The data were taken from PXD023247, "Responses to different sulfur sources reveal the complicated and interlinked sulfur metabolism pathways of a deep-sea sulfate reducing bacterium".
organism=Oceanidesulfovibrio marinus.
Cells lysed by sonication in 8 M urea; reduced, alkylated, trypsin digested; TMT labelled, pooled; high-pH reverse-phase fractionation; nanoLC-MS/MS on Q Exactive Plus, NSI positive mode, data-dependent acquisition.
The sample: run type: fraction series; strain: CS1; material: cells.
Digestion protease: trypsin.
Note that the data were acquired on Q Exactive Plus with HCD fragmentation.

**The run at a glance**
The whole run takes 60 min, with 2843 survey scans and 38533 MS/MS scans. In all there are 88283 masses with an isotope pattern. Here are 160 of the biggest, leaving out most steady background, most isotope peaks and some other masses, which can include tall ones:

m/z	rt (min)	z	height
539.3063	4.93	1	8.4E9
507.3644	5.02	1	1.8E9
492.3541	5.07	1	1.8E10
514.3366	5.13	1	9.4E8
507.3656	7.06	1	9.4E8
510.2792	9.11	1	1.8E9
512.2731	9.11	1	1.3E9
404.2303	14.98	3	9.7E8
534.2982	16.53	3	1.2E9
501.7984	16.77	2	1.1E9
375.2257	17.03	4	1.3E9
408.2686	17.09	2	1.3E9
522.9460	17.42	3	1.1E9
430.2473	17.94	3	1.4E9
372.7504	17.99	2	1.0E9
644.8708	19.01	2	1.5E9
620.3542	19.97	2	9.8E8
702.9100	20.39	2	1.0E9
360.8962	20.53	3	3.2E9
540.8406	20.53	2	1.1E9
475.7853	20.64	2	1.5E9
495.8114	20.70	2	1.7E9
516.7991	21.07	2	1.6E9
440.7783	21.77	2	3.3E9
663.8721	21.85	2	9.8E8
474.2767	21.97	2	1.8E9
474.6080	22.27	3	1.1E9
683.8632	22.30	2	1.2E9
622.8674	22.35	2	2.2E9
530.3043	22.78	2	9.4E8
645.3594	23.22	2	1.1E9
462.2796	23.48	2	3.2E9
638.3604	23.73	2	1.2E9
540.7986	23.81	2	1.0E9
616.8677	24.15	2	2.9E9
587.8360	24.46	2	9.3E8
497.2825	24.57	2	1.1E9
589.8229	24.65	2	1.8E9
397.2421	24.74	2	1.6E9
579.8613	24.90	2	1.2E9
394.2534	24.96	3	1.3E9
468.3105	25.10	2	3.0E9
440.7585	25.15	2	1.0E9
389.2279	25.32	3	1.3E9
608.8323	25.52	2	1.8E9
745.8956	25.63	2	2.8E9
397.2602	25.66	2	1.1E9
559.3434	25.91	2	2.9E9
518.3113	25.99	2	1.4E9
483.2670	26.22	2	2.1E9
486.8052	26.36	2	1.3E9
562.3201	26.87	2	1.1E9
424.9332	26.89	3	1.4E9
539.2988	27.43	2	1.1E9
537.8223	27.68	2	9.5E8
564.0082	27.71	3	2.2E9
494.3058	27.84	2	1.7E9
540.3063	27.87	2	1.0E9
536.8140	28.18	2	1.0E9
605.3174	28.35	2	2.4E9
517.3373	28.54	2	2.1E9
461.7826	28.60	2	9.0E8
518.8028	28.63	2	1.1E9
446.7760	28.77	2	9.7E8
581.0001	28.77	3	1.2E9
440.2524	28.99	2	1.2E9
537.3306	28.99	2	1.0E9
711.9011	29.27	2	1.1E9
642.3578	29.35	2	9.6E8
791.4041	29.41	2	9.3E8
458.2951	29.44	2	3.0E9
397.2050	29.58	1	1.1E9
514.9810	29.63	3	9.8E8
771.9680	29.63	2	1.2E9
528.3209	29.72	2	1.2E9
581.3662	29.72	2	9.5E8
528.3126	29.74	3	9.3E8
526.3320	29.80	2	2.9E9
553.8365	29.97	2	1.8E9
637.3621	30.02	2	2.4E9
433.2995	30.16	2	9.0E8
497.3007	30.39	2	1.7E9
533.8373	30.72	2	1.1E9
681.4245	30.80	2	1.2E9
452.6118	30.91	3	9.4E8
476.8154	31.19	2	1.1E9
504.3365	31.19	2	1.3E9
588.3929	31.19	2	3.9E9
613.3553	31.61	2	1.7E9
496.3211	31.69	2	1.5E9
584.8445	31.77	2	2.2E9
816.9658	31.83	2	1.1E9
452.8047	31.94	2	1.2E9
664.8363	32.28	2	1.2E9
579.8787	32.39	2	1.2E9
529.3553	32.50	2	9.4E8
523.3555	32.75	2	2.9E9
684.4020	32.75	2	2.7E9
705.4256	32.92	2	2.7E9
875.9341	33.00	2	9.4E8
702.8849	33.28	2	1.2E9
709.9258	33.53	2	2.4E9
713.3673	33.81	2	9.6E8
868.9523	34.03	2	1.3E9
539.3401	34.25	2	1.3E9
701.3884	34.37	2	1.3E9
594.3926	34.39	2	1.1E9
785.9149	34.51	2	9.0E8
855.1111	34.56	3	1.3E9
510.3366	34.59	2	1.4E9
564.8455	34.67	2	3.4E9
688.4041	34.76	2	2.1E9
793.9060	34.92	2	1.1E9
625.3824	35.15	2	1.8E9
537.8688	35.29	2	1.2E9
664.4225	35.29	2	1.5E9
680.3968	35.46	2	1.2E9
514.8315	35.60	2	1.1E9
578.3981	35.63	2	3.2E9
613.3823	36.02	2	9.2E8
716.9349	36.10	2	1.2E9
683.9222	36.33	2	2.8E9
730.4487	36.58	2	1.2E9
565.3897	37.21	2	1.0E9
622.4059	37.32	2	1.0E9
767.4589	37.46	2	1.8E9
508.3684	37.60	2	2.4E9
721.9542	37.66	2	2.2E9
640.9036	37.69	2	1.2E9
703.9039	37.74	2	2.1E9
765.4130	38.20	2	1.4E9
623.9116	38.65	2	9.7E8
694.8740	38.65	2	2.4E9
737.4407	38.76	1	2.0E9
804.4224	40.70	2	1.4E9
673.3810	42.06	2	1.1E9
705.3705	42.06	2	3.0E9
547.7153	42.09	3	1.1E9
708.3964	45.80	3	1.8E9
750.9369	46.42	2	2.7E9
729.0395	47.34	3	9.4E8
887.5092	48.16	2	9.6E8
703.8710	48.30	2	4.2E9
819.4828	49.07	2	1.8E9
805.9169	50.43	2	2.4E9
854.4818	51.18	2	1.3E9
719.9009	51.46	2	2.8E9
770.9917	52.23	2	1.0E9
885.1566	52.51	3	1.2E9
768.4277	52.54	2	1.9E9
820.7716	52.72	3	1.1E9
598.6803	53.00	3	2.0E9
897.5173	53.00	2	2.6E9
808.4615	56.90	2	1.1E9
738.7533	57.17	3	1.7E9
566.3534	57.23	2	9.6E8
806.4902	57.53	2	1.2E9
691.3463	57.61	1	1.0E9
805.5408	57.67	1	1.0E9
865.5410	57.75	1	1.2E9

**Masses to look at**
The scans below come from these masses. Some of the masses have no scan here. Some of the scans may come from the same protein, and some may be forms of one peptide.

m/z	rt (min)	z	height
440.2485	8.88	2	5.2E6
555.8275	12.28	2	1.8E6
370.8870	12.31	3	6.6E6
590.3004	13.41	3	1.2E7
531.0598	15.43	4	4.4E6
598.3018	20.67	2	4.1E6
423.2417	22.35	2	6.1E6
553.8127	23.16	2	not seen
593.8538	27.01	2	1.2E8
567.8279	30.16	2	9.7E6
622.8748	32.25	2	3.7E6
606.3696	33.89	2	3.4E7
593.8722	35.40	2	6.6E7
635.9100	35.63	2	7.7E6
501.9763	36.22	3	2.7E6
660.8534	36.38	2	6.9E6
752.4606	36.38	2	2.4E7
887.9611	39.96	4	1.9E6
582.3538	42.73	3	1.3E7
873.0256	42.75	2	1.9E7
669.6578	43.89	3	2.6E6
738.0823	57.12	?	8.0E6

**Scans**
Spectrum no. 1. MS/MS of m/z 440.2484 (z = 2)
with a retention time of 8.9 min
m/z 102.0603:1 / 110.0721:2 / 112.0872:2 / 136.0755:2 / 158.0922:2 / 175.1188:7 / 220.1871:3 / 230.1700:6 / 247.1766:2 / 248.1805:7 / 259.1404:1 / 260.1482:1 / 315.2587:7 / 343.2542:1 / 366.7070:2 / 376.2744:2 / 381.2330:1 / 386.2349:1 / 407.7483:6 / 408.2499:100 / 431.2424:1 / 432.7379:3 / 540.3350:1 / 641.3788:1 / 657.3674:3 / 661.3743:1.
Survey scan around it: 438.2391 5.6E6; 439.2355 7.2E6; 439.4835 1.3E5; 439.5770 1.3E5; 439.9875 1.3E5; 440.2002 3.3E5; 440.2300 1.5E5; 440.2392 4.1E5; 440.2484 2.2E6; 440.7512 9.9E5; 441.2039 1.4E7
Top hit: unidentified

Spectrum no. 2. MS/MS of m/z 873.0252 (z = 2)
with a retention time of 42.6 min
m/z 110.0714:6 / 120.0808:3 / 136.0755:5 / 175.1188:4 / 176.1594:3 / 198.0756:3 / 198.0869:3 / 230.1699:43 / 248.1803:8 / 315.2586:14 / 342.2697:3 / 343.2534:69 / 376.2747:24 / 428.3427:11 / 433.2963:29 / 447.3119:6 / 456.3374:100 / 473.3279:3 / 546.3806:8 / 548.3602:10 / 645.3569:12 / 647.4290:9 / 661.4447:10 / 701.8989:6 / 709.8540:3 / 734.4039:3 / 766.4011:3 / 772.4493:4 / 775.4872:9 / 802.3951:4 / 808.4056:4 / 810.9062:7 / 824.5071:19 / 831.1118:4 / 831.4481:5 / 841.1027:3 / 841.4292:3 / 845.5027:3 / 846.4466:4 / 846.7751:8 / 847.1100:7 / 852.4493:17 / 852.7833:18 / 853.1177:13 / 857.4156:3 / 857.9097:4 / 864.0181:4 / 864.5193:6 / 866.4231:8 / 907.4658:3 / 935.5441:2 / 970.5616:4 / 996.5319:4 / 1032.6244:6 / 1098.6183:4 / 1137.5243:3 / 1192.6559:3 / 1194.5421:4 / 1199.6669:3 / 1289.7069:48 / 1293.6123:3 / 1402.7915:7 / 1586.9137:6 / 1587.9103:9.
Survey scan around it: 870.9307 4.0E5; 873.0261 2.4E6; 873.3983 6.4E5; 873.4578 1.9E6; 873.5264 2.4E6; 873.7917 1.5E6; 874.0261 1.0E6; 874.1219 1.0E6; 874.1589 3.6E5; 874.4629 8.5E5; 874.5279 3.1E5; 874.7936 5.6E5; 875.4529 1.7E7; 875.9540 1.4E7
Top hit: [TMT6plex]-LLPC[Carbamidomethyl]GTVQTIGK[TMT6plex], near certain
Source protein: asparagine synthase (glutamine-hydrolyzing) (E8L03_19605, A0ABX6NJZ8)
Assigned peaks: 456.3374 = b2; 343.2534 = b1; 1289.7069 = y10; 230.1699 = cleaved tag; 433.2963 = y2; 376.2747 = y1; 315.2586 = a1; 645.3569 = y10++; 428.3427 = a2; 775.4872 = y5; 647.4290 = y4; 546.3806 = y3; 1402.7915 = y11; 701.8989 = y11++; 1032.6244 = y8; 864.5193 = p-H2O++ isotope; 970.5616 = b7; 864.0181 = p-H2O++; 1098.6183 = b8; 1199.6669 = b9; 1192.6559 = y9

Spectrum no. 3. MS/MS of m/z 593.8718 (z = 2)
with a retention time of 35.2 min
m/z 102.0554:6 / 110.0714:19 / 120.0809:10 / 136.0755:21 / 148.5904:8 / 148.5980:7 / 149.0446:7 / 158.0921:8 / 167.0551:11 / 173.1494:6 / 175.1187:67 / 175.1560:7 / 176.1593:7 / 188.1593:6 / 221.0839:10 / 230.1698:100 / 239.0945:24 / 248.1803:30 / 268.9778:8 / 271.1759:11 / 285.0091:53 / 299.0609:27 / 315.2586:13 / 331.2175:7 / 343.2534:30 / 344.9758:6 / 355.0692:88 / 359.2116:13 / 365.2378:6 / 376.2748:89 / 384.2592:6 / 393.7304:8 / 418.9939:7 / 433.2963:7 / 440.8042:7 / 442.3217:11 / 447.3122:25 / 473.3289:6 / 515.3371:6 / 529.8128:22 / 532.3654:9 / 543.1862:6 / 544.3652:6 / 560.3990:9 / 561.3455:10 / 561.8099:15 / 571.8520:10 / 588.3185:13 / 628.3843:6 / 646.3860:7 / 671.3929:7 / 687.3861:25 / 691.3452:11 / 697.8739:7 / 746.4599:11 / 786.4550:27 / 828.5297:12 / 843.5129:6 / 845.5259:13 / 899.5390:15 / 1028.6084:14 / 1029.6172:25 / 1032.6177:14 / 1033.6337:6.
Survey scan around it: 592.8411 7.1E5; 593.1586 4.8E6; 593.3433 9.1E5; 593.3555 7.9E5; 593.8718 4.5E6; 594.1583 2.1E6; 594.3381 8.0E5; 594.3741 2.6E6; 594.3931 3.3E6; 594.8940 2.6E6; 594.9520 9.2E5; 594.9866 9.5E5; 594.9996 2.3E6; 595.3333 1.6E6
Top hit: [TMT6plex]-ESAAVVLLR, near certain
Source protein: P-type Zn(2+) transporter (E8L03_08715, A0ABX6NNJ6)
Assigned peaks: 230.1698 = cleaved tag; 175.1187 = y1; 786.4550 = b6; 687.3861 = b5; 899.5390 = b7; 359.2116 = b1; 588.3185 = b4; 828.5297 = y8; 271.1759 = y2-NH3; 158.0921 = y1-NH3; 331.2175 = a1; 384.2592 = y3-NH3; 102.0554 = imm. E

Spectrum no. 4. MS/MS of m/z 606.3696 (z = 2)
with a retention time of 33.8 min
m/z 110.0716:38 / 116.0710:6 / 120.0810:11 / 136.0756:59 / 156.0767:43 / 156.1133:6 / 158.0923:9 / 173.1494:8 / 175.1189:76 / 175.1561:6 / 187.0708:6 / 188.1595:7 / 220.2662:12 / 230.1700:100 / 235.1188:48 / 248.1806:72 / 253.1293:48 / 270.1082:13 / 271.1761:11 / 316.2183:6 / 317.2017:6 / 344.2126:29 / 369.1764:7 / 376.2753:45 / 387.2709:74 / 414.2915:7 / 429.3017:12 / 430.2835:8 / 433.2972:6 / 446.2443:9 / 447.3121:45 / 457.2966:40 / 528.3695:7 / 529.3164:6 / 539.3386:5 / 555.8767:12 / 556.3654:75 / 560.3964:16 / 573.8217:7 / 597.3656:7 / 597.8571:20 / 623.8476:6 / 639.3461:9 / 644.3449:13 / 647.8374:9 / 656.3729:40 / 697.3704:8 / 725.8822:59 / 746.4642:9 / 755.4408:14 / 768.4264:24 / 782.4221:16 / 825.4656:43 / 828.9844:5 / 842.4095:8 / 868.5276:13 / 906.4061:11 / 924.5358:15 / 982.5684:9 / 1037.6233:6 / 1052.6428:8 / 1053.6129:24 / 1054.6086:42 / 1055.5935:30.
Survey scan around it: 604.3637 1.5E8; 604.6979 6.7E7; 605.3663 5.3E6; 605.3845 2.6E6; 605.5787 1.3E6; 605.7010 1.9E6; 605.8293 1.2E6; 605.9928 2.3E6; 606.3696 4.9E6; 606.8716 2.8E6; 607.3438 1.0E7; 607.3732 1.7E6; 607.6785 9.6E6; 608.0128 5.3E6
Top hit: [TMT6plex]-NLVPGDVIR, near certain
Source protein: Plasma-membrane proton-efflux P-type ATPase (E8L03_08600, A0ABX6NEG7)
Assigned peaks: 230.1700 = cleaved tag; 175.1189 = y1; 556.3654 = b3; 387.2709 = y3; 825.4656 = b6; 656.3729 = y6; 457.2966 = b2; 344.2126 = b1; 597.8571 = p-NH3++; 924.5358 = b7; 755.4408 = y7; 868.5276 = y8; 270.1082 = int(PGD); 429.3017 = a2; 271.1761 = y2-NH3; 158.0923 = y1-NH3; 639.3461 = y6-NH3; 597.3656 = p-H2O++; 369.1764 = int(VPGD); 528.3695 = a3; 1037.6233 = b8; 316.2183 = a1; 539.3386 = b3-NH3

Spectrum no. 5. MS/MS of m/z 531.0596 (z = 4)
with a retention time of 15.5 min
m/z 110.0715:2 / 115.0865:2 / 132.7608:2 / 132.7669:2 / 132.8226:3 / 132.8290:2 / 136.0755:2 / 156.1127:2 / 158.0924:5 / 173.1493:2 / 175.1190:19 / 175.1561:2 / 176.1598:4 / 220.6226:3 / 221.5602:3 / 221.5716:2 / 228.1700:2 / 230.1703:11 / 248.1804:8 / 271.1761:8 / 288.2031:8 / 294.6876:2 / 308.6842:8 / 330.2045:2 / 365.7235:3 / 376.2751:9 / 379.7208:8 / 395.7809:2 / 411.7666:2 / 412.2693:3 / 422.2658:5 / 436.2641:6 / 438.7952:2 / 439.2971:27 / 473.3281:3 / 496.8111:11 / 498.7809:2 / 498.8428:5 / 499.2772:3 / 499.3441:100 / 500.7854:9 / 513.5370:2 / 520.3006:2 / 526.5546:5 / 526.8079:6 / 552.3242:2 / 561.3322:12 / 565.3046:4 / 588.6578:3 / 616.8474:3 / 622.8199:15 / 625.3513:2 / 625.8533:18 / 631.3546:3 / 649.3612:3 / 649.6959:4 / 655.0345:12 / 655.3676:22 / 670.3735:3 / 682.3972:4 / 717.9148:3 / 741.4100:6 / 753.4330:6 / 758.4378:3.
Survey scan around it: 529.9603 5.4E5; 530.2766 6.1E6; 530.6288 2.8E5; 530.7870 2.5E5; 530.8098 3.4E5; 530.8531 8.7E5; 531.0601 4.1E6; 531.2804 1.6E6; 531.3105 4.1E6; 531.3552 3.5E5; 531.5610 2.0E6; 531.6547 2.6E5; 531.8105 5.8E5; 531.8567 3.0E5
Top hit: [TMT6plex]-RTEAAIEEDSGK[TMT6plex]K[TMT6plex], near certain
Source protein: Plasma-membrane proton-efflux P-type ATPase (E8L03_08600, A0ABX6NEG7)
Assigned peaks: 439.2971 = y4++; 625.8533 = y7++; 622.8199 = b9++; 561.3322 = y6++; 230.1703 = cleaved tag; 496.8111 = y5++; 376.2751 = y1; 500.7854 = b7++; 308.6842 = b3++; 379.7208 = b5++; 526.8079 = p-H2O++++ isotope; 741.4100 = b5-NH3; 436.2641 = b6++; 753.4330 = y10++; 526.5546 = p-H2O++++; 565.3046 = b8++; 682.3972 = y8++; 758.4378 = b5; 717.9148 = y9++; 670.3735 = b4-NH3; 616.8474 = y7-H2O++; 395.7809 = y3++; 552.3242 = y6-H2O++

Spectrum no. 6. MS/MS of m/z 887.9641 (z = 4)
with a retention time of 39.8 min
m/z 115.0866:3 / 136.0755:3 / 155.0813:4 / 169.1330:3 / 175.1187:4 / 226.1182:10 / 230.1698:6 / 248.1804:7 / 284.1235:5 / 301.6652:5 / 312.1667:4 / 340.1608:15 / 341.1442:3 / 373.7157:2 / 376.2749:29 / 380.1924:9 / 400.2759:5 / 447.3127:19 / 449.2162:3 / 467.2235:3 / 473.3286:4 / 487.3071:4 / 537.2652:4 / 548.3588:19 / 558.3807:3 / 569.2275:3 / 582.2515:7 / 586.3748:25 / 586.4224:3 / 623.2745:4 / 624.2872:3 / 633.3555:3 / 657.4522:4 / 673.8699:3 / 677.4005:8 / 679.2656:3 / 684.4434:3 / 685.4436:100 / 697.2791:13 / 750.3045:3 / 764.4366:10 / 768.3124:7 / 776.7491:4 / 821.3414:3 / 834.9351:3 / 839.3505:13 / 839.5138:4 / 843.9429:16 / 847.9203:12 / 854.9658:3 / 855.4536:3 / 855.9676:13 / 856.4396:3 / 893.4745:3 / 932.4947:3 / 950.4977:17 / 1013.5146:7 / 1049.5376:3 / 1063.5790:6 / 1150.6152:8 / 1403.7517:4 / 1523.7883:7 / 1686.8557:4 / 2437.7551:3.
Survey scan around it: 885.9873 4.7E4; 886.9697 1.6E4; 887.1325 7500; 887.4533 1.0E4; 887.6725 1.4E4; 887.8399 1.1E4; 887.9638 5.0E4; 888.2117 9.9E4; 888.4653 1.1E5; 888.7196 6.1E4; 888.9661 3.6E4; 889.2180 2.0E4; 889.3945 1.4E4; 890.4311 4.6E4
Top hit: [TMT6plex]-AVSVVPGPQSDDAAPQNPGEGPVSLGESETAK[TMT6plex], near certain
Source protein: UspA domain-containing protein (E8L03_05915, A0ABX6ND23)
Assigned peaks: 685.4436 = b5; 376.2749 = y1; 586.3748 = b4; 548.3588 = y3; 447.3127 = y2; 950.4977 = y7; 843.9429 = y15++; 340.1608 = int(PQN); 226.1182 = int(PQ); 764.4366 = y5; 380.1924 = int(PGPQ); 677.4005 = y4; 1150.6152 = y9; 582.2515 = int(PGPQSD); 1013.5146 = y18++; 1523.7883 = b14; 230.1698 = cleaved tag; 1063.5790 = y8; 400.2759 = b2; 284.1235 = int(PGE); 657.4522 = a5; 537.2652 = int(PGEGPV); 839.5138 = b7; 487.3071 = b3; 1403.7517 = y12; 155.0813 = int(PG); 1686.8557 = y15; 623.2745 = int(PQNPGE); 467.2235 = int(PGPQS); 341.1442 = int(PGEG); 834.9351 = y15-H2O++; 893.4745 = y6; 558.3807 = a4; 932.4947 = y7-H2O; 673.8699 = y11++; 373.7157 = y5-H2O++

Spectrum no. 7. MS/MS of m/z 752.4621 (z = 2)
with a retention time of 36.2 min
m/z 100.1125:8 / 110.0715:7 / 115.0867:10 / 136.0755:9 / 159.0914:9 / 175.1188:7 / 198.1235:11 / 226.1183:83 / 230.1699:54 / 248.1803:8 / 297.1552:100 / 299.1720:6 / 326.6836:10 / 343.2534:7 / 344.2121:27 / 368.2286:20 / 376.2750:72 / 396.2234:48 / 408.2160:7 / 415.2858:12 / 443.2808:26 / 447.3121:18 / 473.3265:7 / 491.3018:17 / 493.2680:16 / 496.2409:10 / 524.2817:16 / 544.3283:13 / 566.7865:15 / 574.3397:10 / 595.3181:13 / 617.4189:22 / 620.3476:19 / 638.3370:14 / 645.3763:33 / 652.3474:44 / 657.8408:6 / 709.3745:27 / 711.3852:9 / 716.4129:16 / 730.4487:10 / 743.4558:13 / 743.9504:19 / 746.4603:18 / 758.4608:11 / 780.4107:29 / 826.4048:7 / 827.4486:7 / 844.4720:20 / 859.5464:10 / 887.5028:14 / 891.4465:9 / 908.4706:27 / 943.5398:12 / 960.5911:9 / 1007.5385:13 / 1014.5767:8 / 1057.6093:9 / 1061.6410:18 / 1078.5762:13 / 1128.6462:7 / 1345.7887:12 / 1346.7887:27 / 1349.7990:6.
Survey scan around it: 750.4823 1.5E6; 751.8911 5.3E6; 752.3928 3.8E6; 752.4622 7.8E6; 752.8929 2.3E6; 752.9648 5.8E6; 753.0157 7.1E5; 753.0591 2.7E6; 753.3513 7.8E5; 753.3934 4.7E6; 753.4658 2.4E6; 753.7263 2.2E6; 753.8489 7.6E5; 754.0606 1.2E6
Top hit: [TMT6plex]-NVTTIEGLAK[TMT6plex], near certain
Source protein: (2Fe-2S)-binding protein (E8L03_01725, A0ABX6ND50)
Assigned peaks: 376.2750 = y1; 230.1699 = cleaved tag; 645.3763 = b4; 344.2121 = b1; 443.2808 = b2; 617.4189 = y4; 743.9504 = p-NH3++; 1061.6410 = y8; 746.4603 = y5; 447.3121 = y2; 887.5028 = b6; 544.3283 = b3; 743.4558 = p-H2O++; 415.2858 = a2; 758.4608 = b5; 859.5464 = y6; 1057.6093 = b8; 960.5911 = y7; 1128.6462 = b9

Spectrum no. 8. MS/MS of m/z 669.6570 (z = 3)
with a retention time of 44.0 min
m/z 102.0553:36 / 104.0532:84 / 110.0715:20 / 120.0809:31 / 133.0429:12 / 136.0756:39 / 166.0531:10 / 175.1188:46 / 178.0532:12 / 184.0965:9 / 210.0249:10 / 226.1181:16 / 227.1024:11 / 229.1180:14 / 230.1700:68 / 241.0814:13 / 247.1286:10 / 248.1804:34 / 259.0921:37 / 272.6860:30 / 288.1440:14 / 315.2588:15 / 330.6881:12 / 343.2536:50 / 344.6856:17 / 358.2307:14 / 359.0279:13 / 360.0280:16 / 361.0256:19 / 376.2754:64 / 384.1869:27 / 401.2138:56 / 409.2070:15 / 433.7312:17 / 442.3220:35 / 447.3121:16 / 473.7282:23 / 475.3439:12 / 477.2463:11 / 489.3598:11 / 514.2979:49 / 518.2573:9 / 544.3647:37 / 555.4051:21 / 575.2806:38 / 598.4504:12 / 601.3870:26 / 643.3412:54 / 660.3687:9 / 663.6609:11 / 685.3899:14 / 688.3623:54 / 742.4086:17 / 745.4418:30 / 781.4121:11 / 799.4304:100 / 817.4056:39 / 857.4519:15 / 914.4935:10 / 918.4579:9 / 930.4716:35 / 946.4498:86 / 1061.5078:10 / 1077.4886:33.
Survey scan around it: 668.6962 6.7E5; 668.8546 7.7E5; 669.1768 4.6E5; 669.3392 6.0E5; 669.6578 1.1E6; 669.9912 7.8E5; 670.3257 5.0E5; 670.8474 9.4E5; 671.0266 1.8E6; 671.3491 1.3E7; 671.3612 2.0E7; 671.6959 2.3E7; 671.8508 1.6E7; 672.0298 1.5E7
Top hit: unidentified

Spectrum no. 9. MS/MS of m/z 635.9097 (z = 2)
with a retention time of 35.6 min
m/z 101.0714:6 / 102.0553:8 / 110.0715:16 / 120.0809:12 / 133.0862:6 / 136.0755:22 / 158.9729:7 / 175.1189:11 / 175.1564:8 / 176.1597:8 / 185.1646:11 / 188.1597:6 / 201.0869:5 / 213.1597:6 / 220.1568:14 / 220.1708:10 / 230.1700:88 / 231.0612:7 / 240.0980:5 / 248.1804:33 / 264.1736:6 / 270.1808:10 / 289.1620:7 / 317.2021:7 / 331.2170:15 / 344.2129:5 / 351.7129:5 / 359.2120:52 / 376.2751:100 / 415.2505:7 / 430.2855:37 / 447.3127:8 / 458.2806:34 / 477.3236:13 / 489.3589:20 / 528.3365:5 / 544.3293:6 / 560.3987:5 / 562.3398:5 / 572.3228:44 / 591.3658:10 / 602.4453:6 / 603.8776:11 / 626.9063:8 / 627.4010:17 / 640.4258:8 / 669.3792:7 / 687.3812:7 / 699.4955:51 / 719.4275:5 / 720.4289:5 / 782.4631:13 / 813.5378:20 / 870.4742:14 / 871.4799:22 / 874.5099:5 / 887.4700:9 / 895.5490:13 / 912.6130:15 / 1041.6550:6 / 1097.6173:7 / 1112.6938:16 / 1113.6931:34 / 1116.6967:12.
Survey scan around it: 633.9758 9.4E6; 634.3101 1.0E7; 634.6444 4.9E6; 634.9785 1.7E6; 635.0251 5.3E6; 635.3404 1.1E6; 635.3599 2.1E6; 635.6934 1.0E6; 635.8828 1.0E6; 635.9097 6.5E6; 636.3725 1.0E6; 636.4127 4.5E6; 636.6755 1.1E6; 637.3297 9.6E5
Top hit: [TMT6plex]-EVNPLLK[TMT6plex], near certain
Source protein: Plasma-membrane proton-efflux P-type ATPase (E8L03_08600, A0ABX6NEG7)
Assigned peaks: 376.2751 = y1; 230.1700 = cleaved tag; 359.2120 = b1; 699.4955 = y4; 572.3228 = b3; 430.2855 = a2; 458.2806 = b2; 489.3589 = y2; 813.5378 = y5; 627.4010 = p-NH3++; 331.2170 = a1; 912.6130 = y6; 895.5490 = b6; 782.4631 = b5; 626.9063 = p-H2O++; 102.0553 = imm. E; 669.3792 = b4; 602.4453 = y3; 544.3293 = a3

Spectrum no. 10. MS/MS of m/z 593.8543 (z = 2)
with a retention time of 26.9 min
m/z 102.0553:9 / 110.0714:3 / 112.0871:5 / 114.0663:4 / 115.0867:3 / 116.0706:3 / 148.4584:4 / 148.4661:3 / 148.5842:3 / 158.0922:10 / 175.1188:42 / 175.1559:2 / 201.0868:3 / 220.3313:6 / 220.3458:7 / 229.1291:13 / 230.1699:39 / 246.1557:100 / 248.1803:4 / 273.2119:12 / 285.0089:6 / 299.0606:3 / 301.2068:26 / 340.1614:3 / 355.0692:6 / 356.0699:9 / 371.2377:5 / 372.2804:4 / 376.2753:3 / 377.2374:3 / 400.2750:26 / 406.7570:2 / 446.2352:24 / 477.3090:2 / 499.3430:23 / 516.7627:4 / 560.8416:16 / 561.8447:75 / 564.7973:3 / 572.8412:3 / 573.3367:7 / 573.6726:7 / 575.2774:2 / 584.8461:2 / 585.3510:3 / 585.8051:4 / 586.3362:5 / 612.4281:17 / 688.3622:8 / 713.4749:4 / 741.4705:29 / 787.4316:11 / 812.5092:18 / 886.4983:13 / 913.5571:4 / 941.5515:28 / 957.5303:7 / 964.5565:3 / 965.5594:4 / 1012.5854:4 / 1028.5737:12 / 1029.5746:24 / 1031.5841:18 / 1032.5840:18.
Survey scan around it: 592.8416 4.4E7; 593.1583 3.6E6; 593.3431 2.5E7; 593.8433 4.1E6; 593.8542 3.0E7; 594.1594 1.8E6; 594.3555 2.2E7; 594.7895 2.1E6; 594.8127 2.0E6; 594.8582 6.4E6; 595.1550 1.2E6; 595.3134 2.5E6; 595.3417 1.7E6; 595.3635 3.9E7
Top hit: [TMT6plex]-AVVLEAEAR, near certain
Source protein: P-type Zn(2+) transporter (E8L03_08715, A0ABX6NNJ6)
Assigned peaks: 246.1557 = y2; 175.1188 = y1; 230.1699 = cleaved tag; 741.4705 = b5; 941.5515 = b7; 301.2068 = b1; 400.2750 = b2; 446.2352 = y4; 499.3430 = b3; 812.5092 = b6; 612.4281 = b4; 229.1291 = y2-NH3; 886.4983 = y8; 273.2119 = a1; 787.4316 = y7; 158.0922 = y1-NH3; 102.0553 = imm. E; 688.3622 = y6; 112.0871 = imm. R-NH3; 1012.5854 = b8; 713.4749 = a5; 913.5571 = a7; 372.2804 = a2; 201.0868 = int(EA); 585.3510 = p-H2O++ isotope; 584.8461 = p-H2O++; 575.2774 = y5

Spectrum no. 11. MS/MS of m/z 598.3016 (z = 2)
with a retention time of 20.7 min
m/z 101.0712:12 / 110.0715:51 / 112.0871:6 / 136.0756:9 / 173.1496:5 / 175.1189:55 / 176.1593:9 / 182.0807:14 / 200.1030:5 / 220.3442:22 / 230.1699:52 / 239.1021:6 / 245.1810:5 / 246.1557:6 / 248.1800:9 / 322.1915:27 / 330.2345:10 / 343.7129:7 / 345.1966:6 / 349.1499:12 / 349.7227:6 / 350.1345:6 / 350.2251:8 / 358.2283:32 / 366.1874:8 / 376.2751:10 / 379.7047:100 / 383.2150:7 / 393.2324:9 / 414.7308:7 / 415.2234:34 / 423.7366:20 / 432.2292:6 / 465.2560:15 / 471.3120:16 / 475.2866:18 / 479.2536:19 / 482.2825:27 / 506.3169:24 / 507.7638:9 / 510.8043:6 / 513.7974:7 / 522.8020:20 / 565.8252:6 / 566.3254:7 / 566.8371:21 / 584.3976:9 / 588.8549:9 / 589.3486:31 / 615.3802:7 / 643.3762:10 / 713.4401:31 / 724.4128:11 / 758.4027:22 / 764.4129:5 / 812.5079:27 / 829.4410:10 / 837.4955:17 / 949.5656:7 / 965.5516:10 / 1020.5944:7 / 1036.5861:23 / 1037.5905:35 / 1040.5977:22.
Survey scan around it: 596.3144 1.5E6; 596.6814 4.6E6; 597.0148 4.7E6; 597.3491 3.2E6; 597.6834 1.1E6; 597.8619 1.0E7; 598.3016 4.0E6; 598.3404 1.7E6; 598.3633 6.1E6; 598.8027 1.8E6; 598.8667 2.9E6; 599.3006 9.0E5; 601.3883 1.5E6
Top hit: [TMT6plex]-YLHDAQGY, near certain
Source protein: asparagine synthase (glutamine-hydrolyzing) (E8L03_19605, A0ABX6NJZ8)
Assigned peaks: 379.7047 = b4++; 230.1699 = cleaved tag; 110.0715 = imm. H; 415.2234 = b5++; 506.3169 = b2; 758.4027 = b4; 479.2536 = b6++; 182.0807 = y1; 101.0712 = imm. Q; 349.1499 = y3-H2O; 643.3762 = b3; 829.4410 = b5; 136.0756 = imm. Y; 507.7638 = b7++; 393.2324 = b1; 615.3802 = a3; 239.1021 = y2; 350.1345 = y3-NH3

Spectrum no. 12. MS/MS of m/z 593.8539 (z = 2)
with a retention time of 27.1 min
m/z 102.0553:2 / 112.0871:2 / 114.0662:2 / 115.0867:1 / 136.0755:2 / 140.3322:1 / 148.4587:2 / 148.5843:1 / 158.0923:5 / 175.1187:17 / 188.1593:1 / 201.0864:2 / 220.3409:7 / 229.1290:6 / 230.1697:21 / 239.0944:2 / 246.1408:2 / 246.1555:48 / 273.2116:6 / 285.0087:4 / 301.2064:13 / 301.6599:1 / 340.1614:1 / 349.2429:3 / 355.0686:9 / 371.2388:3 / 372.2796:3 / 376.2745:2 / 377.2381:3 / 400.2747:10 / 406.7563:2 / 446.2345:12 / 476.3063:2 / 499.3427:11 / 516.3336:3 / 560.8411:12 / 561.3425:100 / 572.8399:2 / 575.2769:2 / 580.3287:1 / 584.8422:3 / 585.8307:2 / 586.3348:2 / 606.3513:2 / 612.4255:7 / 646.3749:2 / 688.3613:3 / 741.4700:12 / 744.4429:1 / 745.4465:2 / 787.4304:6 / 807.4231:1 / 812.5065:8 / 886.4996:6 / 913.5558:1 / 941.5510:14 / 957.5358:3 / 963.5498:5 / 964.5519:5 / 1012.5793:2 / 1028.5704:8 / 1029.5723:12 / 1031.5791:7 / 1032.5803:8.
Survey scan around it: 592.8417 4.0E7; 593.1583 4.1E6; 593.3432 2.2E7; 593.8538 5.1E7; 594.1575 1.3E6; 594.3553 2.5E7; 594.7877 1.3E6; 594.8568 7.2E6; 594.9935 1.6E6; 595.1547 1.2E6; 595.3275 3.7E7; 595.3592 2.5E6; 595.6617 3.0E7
Same precursor as scan 10 and at about the same time. The peaks in common include scan 10's b8, y1, y2, y4, y5, y6, y7 and y8.
Top hit: [TMT6plex]-AVVLEAEAR, near certain
Source protein: P-type Zn(2+) transporter (E8L03_08715, A0ABX6NNJ6)
Assigned peaks: 246.1555 = y2; 230.1697 = cleaved tag; 175.1187 = y1; 941.5510 = b7; 301.2064 = b1; 741.4700 = b5; 446.2345 = y4; 499.3427 = b3; 400.2747 = b2; 812.5065 = b6; 612.4255 = b4; 886.4996 = y8; 229.1290 = y2-NH3; 273.2116 = a1; 787.4304 = y7; 158.0923 = y1-NH3; 688.3613 = y6; 372.2796 = a2; 584.8422 = p-H2O++; 102.0553 = imm. E; 575.2769 = y5; 112.0871 = imm. R-NH3; 201.0864 = int(EA); 1012.5793 = b8; 913.5558 = a7

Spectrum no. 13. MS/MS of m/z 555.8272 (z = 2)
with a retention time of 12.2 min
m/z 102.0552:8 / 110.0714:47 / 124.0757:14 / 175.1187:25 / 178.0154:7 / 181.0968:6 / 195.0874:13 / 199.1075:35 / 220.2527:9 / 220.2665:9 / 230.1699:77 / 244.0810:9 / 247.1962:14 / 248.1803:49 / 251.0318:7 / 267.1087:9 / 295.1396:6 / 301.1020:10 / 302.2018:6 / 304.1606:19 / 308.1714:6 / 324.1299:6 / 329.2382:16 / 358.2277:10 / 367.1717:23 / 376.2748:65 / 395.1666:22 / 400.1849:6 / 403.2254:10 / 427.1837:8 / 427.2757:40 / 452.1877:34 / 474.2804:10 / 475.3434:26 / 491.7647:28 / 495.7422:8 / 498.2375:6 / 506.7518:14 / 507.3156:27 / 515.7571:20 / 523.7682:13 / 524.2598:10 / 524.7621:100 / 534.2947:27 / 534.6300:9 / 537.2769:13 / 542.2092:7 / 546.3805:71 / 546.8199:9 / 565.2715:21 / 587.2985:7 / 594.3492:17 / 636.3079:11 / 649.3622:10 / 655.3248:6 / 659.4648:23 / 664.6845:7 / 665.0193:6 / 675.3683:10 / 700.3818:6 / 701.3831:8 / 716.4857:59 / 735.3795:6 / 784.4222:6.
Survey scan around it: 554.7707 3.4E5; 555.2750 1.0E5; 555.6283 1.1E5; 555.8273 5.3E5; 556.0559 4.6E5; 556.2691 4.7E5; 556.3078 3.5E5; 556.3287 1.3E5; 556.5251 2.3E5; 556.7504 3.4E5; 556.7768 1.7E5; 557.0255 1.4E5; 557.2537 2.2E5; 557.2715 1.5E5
Top hit: AGEHGIAVK[TMT6plex], near certain
Source protein: Plasma-membrane proton-efflux P-type ATPase (E8L03_08600, A0ABX6NEG7)
Assigned peaks: 230.1699 = cleaved tag; 546.3805 = y3; 376.2748 = y1; 716.4857 = y5; 110.0714 = imm. H; 427.2757 = y6++; 452.1877 = b5; 475.3434 = y2; 659.4648 = y4; 367.1717 = a4; 395.1666 = b4; 565.2715 = b6; 537.2769 = a6; 636.3079 = b7; 546.8199 = p-H2O++; 102.0552 = imm. E; 735.3795 = b8; 324.1299 = int(GEH); 308.1714 = int(HGI)

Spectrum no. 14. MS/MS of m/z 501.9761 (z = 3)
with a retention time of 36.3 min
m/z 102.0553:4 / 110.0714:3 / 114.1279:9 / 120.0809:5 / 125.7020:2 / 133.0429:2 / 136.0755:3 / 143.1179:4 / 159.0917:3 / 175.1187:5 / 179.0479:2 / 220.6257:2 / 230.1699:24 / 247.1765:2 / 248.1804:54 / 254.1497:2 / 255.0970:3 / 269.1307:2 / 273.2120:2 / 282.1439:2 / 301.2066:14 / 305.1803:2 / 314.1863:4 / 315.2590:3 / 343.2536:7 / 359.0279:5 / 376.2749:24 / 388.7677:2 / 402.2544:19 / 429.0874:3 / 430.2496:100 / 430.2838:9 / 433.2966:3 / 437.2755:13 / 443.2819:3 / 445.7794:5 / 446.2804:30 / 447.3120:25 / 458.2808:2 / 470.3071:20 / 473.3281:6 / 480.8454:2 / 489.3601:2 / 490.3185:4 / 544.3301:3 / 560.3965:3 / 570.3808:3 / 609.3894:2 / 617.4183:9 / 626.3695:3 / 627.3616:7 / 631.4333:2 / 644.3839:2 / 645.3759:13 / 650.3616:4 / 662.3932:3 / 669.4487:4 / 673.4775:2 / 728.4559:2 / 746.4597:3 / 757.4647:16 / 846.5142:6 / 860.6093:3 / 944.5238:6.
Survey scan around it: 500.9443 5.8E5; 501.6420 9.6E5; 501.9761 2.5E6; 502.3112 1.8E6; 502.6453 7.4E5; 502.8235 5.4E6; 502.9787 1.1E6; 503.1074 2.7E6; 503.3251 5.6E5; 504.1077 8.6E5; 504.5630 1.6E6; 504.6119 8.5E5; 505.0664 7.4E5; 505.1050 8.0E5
Same neutral mass as scan 7, in a different charge state and at about the same time. Shared peaks include that scan's b2, b3, b4, y1, y2, y4 and y5.
Top hit: [TMT6plex]-NVTTIEGLAK[TMT6plex], near certain
Source protein: (2Fe-2S)-binding protein (E8L03_01725, A0ABX6ND50)
Assigned peaks: 447.3120 = y2; 230.1699 = cleaved tag; 376.2749 = y1; 645.3759 = b4; 617.4183 = y4; 627.3616 = b4-H2O; 944.5238 = b7; 102.0553 = imm. E; 746.4597 = y5; 443.2819 = b2; 544.3301 = b3; 560.3965 = y3; 728.4559 = y5-H2O

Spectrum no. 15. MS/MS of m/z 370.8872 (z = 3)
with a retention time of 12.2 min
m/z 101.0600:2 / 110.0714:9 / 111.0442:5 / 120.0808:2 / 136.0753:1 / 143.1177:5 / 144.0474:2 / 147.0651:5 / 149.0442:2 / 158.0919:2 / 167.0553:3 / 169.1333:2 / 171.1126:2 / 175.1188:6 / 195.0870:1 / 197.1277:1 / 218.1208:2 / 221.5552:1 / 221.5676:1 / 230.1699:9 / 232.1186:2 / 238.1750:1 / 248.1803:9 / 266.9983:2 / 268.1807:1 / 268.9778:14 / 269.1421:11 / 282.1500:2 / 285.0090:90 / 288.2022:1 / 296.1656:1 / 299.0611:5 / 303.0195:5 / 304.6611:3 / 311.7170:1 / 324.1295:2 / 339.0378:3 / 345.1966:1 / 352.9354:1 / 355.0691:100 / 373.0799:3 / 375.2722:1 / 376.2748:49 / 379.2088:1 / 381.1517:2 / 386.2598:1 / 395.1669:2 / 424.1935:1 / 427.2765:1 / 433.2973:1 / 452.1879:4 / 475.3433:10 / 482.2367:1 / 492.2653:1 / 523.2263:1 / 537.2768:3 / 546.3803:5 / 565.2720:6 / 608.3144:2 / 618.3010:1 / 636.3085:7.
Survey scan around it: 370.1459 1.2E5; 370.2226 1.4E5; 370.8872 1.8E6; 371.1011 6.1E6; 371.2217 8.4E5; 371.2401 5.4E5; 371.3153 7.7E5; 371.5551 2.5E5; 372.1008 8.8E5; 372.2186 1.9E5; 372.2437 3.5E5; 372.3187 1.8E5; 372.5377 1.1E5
Same neutral mass as scan 13, in a different charge state and at about the same time. Recurring here: that scan's b4, b5, b6, b7, y1, y2, y3 and y6++.
Top hit: AGEHGIAVK[TMT6plex], near certain
Source protein: Plasma-membrane proton-efflux P-type ATPase (E8L03_08600, A0ABX6NEG7)
Assigned peaks: 376.2748 = y1; 475.3433 = y2; 110.0714 = imm. H; 230.1699 = cleaved tag; 636.3085 = b7; 565.2720 = b6; 546.3803 = y3; 452.1879 = b5; 537.2768 = a6; 608.3144 = a7; 324.1295 = int(GEH); 395.1669 = b4; 381.1517 = int(GEHG); 618.3010 = b7-H2O; 238.1750 = y2++; 379.2088 = int(HGIA); 427.2765 = y6++; 424.1935 = a5

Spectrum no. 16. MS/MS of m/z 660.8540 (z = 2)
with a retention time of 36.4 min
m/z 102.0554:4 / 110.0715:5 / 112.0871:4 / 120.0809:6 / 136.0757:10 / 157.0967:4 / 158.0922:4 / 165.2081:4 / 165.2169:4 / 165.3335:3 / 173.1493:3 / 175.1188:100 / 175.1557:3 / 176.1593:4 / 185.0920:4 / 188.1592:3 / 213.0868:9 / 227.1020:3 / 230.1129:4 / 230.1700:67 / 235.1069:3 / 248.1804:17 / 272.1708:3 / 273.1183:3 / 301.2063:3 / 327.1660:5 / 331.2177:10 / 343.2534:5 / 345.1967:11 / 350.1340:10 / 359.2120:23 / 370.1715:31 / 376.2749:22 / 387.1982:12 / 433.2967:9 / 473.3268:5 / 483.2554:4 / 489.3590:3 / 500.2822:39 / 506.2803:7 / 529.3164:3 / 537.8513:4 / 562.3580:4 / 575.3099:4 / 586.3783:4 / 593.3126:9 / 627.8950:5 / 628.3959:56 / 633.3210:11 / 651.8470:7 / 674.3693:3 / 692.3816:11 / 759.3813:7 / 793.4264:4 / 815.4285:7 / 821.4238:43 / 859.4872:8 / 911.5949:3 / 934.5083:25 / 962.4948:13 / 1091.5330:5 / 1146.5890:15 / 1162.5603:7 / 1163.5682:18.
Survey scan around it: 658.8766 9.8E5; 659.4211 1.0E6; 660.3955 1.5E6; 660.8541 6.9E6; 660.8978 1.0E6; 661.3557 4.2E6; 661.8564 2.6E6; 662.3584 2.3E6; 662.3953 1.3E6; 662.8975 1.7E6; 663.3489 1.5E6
Top hit: [TMT6plex]-EFSVELPDR, near certain
Source protein: Methyltransferase domain-containing protein (E8L03_05090, A0ABX6NCL6)
Assigned peaks: 175.1188 = y1; 230.1700 = cleaved tag; 821.4238 = b5; 500.2822 = y4; 370.1715 = y3-NH3; 934.5083 = b6; 359.2120 = b1; 1146.5890 = b8; 962.4948 = y8; 387.1982 = y3; 692.3816 = b4; 331.2177 = a1; 213.0868 = int(PD); 593.3126 = b3; 651.8470 = p-H2O++; 815.4285 = y7; 506.2803 = b2; 120.0809 = imm. F; 185.0920 = int(PD-CO); 112.0871 = imm. R-NH3; 793.4264 = a5; 158.0922 = y1-NH3; 102.0554 = imm. E; 483.2554 = y4-NH3; 273.1183 = y2-NH3; 235.1069 = int(FS); 674.3693 = b4-H2O

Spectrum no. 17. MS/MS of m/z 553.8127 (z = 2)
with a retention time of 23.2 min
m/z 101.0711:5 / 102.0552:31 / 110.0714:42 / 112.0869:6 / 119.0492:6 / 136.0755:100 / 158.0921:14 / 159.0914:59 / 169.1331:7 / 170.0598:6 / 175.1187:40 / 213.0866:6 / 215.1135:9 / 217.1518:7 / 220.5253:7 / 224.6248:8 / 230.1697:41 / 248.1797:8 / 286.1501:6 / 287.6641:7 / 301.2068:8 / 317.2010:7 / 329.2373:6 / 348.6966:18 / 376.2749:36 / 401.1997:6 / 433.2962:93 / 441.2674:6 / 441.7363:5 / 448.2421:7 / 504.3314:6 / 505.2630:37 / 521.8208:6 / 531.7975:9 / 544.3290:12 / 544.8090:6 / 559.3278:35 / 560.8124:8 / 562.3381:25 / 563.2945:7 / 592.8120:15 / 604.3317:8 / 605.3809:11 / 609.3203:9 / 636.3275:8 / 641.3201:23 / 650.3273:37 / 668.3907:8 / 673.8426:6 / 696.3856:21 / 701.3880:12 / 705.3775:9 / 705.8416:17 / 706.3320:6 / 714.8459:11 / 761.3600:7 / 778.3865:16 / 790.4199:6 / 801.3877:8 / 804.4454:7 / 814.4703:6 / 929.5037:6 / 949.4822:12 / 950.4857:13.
Top hit: [TMT6plex]-SWTTVAGR, near certain
Source protein: Methyltransferase domain-containing protein (E8L03_05090, A0ABX6NCL6)
Assigned peaks: 159.0914 = imm. W; 230.1697 = cleaved tag; 175.1187 = y1; 158.0921 = y1-NH3; 705.3775 = b4; 215.1135 = y2-NH3; 604.3317 = b3; 317.2010 = b1; 804.4454 = b5; 790.4199 = y7; 286.1501 = y3-NH3; 112.0869 = imm. R-NH3; 544.8090 = p-H2O++

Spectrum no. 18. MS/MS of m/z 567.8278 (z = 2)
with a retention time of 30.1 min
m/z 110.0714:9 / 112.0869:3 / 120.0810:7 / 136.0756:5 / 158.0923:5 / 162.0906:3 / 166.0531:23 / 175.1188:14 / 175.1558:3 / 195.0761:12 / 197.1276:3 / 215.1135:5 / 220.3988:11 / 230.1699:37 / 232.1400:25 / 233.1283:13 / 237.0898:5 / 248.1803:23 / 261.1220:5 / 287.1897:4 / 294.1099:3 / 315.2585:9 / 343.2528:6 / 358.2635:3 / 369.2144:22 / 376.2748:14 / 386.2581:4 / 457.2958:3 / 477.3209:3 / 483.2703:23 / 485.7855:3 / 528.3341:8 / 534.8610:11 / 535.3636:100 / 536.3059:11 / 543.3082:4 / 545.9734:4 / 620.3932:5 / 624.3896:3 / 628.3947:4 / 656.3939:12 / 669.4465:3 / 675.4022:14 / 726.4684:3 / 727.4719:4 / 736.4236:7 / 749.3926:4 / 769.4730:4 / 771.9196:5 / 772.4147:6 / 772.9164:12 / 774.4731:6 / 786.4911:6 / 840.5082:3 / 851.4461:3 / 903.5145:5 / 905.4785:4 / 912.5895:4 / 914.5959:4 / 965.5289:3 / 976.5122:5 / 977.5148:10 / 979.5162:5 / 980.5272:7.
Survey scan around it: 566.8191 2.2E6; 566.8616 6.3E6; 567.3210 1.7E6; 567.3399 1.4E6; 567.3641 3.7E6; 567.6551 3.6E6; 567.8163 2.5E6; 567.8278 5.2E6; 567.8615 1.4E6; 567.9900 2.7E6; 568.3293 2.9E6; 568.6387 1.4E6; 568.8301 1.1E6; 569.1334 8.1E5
Top hit: [TMT6plex]-GVAAFVEGR, near certain
Source protein: P-type Zn(2+) transporter (E8L03_08715, A0ABX6NNJ6)
Assigned peaks: 230.1699 = cleaved tag; 232.1400 = y2; 175.1188 = y1; 675.4022 = b5; 528.3341 = b4; 120.0810 = imm. F; 774.4731 = b6; 903.5145 = b7; 158.0923 = y1-NH3; 215.1135 = y2-NH3; 749.3926 = y7; 386.2581 = b2; 287.1897 = b1; 457.2958 = b3; 112.0869 = imm. R-NH3; 358.2635 = a2

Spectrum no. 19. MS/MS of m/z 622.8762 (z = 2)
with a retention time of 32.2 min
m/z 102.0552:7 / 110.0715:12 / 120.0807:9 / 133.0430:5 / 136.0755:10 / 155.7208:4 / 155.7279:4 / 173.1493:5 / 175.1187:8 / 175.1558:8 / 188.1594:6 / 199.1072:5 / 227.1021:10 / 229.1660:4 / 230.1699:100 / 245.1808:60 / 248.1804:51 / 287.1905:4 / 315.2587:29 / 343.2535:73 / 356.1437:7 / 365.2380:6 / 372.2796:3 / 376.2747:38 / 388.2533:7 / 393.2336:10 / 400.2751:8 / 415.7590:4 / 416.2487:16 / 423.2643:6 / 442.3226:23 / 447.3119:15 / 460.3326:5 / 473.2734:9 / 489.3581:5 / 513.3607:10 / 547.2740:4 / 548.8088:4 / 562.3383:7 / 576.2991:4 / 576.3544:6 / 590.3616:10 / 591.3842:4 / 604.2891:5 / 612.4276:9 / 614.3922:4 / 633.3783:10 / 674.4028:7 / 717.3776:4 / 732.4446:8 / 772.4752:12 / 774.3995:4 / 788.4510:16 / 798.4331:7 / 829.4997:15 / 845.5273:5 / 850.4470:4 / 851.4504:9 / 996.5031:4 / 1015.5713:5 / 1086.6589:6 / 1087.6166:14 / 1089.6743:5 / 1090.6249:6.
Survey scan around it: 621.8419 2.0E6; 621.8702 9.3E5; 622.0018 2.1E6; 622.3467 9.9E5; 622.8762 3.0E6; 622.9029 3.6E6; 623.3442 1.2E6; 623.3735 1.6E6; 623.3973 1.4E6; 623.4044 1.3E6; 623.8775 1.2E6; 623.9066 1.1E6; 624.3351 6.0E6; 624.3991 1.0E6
Top hit: [TMT6plex]-WGPVEAK[TMT6plex], near certain
Source protein: Plasma-membrane proton-efflux P-type ATPase (E8L03_08600, A0ABX6NEG7)
Assigned peaks: 230.1699 = cleaved tag; 376.2747 = y1; 416.2487 = b1; 447.3119 = y2; 829.4997 = y6; 772.4752 = y5; 473.2734 = b2; 798.4331 = b5; 388.2533 = a1; 102.0552 = imm. E; 576.3544 = y3

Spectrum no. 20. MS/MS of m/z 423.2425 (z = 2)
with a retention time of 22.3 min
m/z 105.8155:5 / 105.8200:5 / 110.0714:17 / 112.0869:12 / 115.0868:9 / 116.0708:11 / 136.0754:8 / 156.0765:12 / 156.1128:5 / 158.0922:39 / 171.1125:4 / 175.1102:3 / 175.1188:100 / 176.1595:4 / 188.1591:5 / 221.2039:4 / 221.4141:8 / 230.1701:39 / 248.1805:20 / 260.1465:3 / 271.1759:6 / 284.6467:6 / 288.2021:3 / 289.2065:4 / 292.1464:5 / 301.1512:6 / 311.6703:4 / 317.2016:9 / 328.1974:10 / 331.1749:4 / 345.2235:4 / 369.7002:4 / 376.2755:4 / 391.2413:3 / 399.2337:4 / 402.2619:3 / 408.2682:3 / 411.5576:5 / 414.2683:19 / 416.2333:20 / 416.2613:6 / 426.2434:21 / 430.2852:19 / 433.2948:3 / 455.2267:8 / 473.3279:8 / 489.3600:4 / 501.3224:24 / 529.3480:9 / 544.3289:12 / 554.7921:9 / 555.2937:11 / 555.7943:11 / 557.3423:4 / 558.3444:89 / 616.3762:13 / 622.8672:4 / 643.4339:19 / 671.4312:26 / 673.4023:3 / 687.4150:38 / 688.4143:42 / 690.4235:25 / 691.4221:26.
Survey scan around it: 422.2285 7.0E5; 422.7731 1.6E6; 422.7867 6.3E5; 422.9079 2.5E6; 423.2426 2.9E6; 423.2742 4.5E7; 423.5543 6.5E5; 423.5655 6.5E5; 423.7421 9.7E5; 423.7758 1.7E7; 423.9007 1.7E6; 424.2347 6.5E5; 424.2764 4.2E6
Top hit: no peptide assigned

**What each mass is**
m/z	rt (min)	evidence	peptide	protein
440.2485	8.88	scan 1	unknown	-
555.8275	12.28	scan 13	AGEHGIAVK[TMT6plex]	Plasma-membrane proton-efflux P-type ATPase (A0ABX6NEG7)
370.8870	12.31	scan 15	AGEHGIAVK[TMT6plex]	Plasma-membrane proton-efflux P-type ATPase (A0ABX6NEG7)
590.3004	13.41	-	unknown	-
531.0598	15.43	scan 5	[TMT6plex]-RTEAAIEEDSGK[TMT6plex]K[TMT6plex]	Plasma-membrane proton-efflux P-type ATPase (A0ABX6NEG7)
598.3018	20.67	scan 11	[TMT6plex]-YLHDAQGY	asparagine synthase (glutamine-hydrolyzing) (A0ABX6NJZ8)
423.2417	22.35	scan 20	unknown	-
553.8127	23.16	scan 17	[TMT6plex]-SWTTVAGR	Methyltransferase domain-containing protein (A0ABX6NCL6)
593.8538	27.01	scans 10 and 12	[TMT6plex]-AVVLEAEAR	P-type Zn(2+) transporter (A0ABX6NNJ6)
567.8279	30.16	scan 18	[TMT6plex]-GVAAFVEGR	P-type Zn(2+) transporter (A0ABX6NNJ6)
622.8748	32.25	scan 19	[TMT6plex]-WGPVEAK[TMT6plex]	Plasma-membrane proton-efflux P-type ATPase (A0ABX6NEG7)
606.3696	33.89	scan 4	[TMT6plex]-NLVPGDVIR	Plasma-membrane proton-efflux P-type ATPase (A0ABX6NEG7)
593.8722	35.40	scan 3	[TMT6plex]-ESAAVVLLR	P-type Zn(2+) transporter (A0ABX6NNJ6)
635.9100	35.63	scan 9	[TMT6plex]-EVNPLLK[TMT6plex]	Plasma-membrane proton-efflux P-type ATPase (A0ABX6NEG7)
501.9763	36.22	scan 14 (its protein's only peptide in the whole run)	[TMT6plex]-NVTTIEGLAK[TMT6plex]	(2Fe-2S)-binding protein (A0ABX6ND50) (rests on one peptide)
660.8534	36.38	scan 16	[TMT6plex]-EFSVELPDR	Methyltransferase domain-containing protein (A0ABX6NCL6)
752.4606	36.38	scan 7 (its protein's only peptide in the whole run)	[TMT6plex]-NVTTIEGLAK[TMT6plex]	(2Fe-2S)-binding protein (A0ABX6ND50) (rests on one peptide)
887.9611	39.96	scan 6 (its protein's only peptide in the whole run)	[TMT6plex]-AVSVVPGPQSDDAAPQNPGEGPVSLGESETAK[TMT6plex]	UspA domain-containing protein (A0ABX6ND23) (rests on one peptide)
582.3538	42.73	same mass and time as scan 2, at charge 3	[TMT6plex]-LLPC[Carbamidomethyl]GTVQTIGK[TMT6plex]	asparagine synthase (glutamine-hydrolyzing) (A0ABX6NJZ8)
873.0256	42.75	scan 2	[TMT6plex]-LLPC[Carbamidomethyl]GTVQTIGK[TMT6plex]	asparagine synthase (glutamine-hydrolyzing) (A0ABX6NJZ8)
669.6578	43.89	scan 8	unknown	-
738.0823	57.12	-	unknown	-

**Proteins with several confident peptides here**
- Scans 2 and 11: 2 peptides of asparagine synthase (glutamine-hydrolyzing) (E8L03_19605, A0ABX6NJZ8). These scans cover residues 143-154 and 529-536 of its 538 residues.
- Scans 3, 10, 12 and 18: 3 peptides of P-type Zn(2+) transporter (E8L03_08715, A0ABX6NNJ6). These scans cover residues 427-435, 452-460 and 611-619 of its 715 residues.
- Scans 4, 5, 9, 13, 15 and 19: 5 peptides of Plasma-membrane proton-efflux P-type ATPase (E8L03_08600, A0ABX6NEG7). These scans cover residues 48-54, 127-142, 388-400 and 474-482 of its 830 residues.
- Scans 16 and 17: 2 peptides of Methyltransferase domain-containing protein (E8L03_05090, A0ABX6NCL6). These scans cover residues 168-176 and 300-307 of its 307 residues.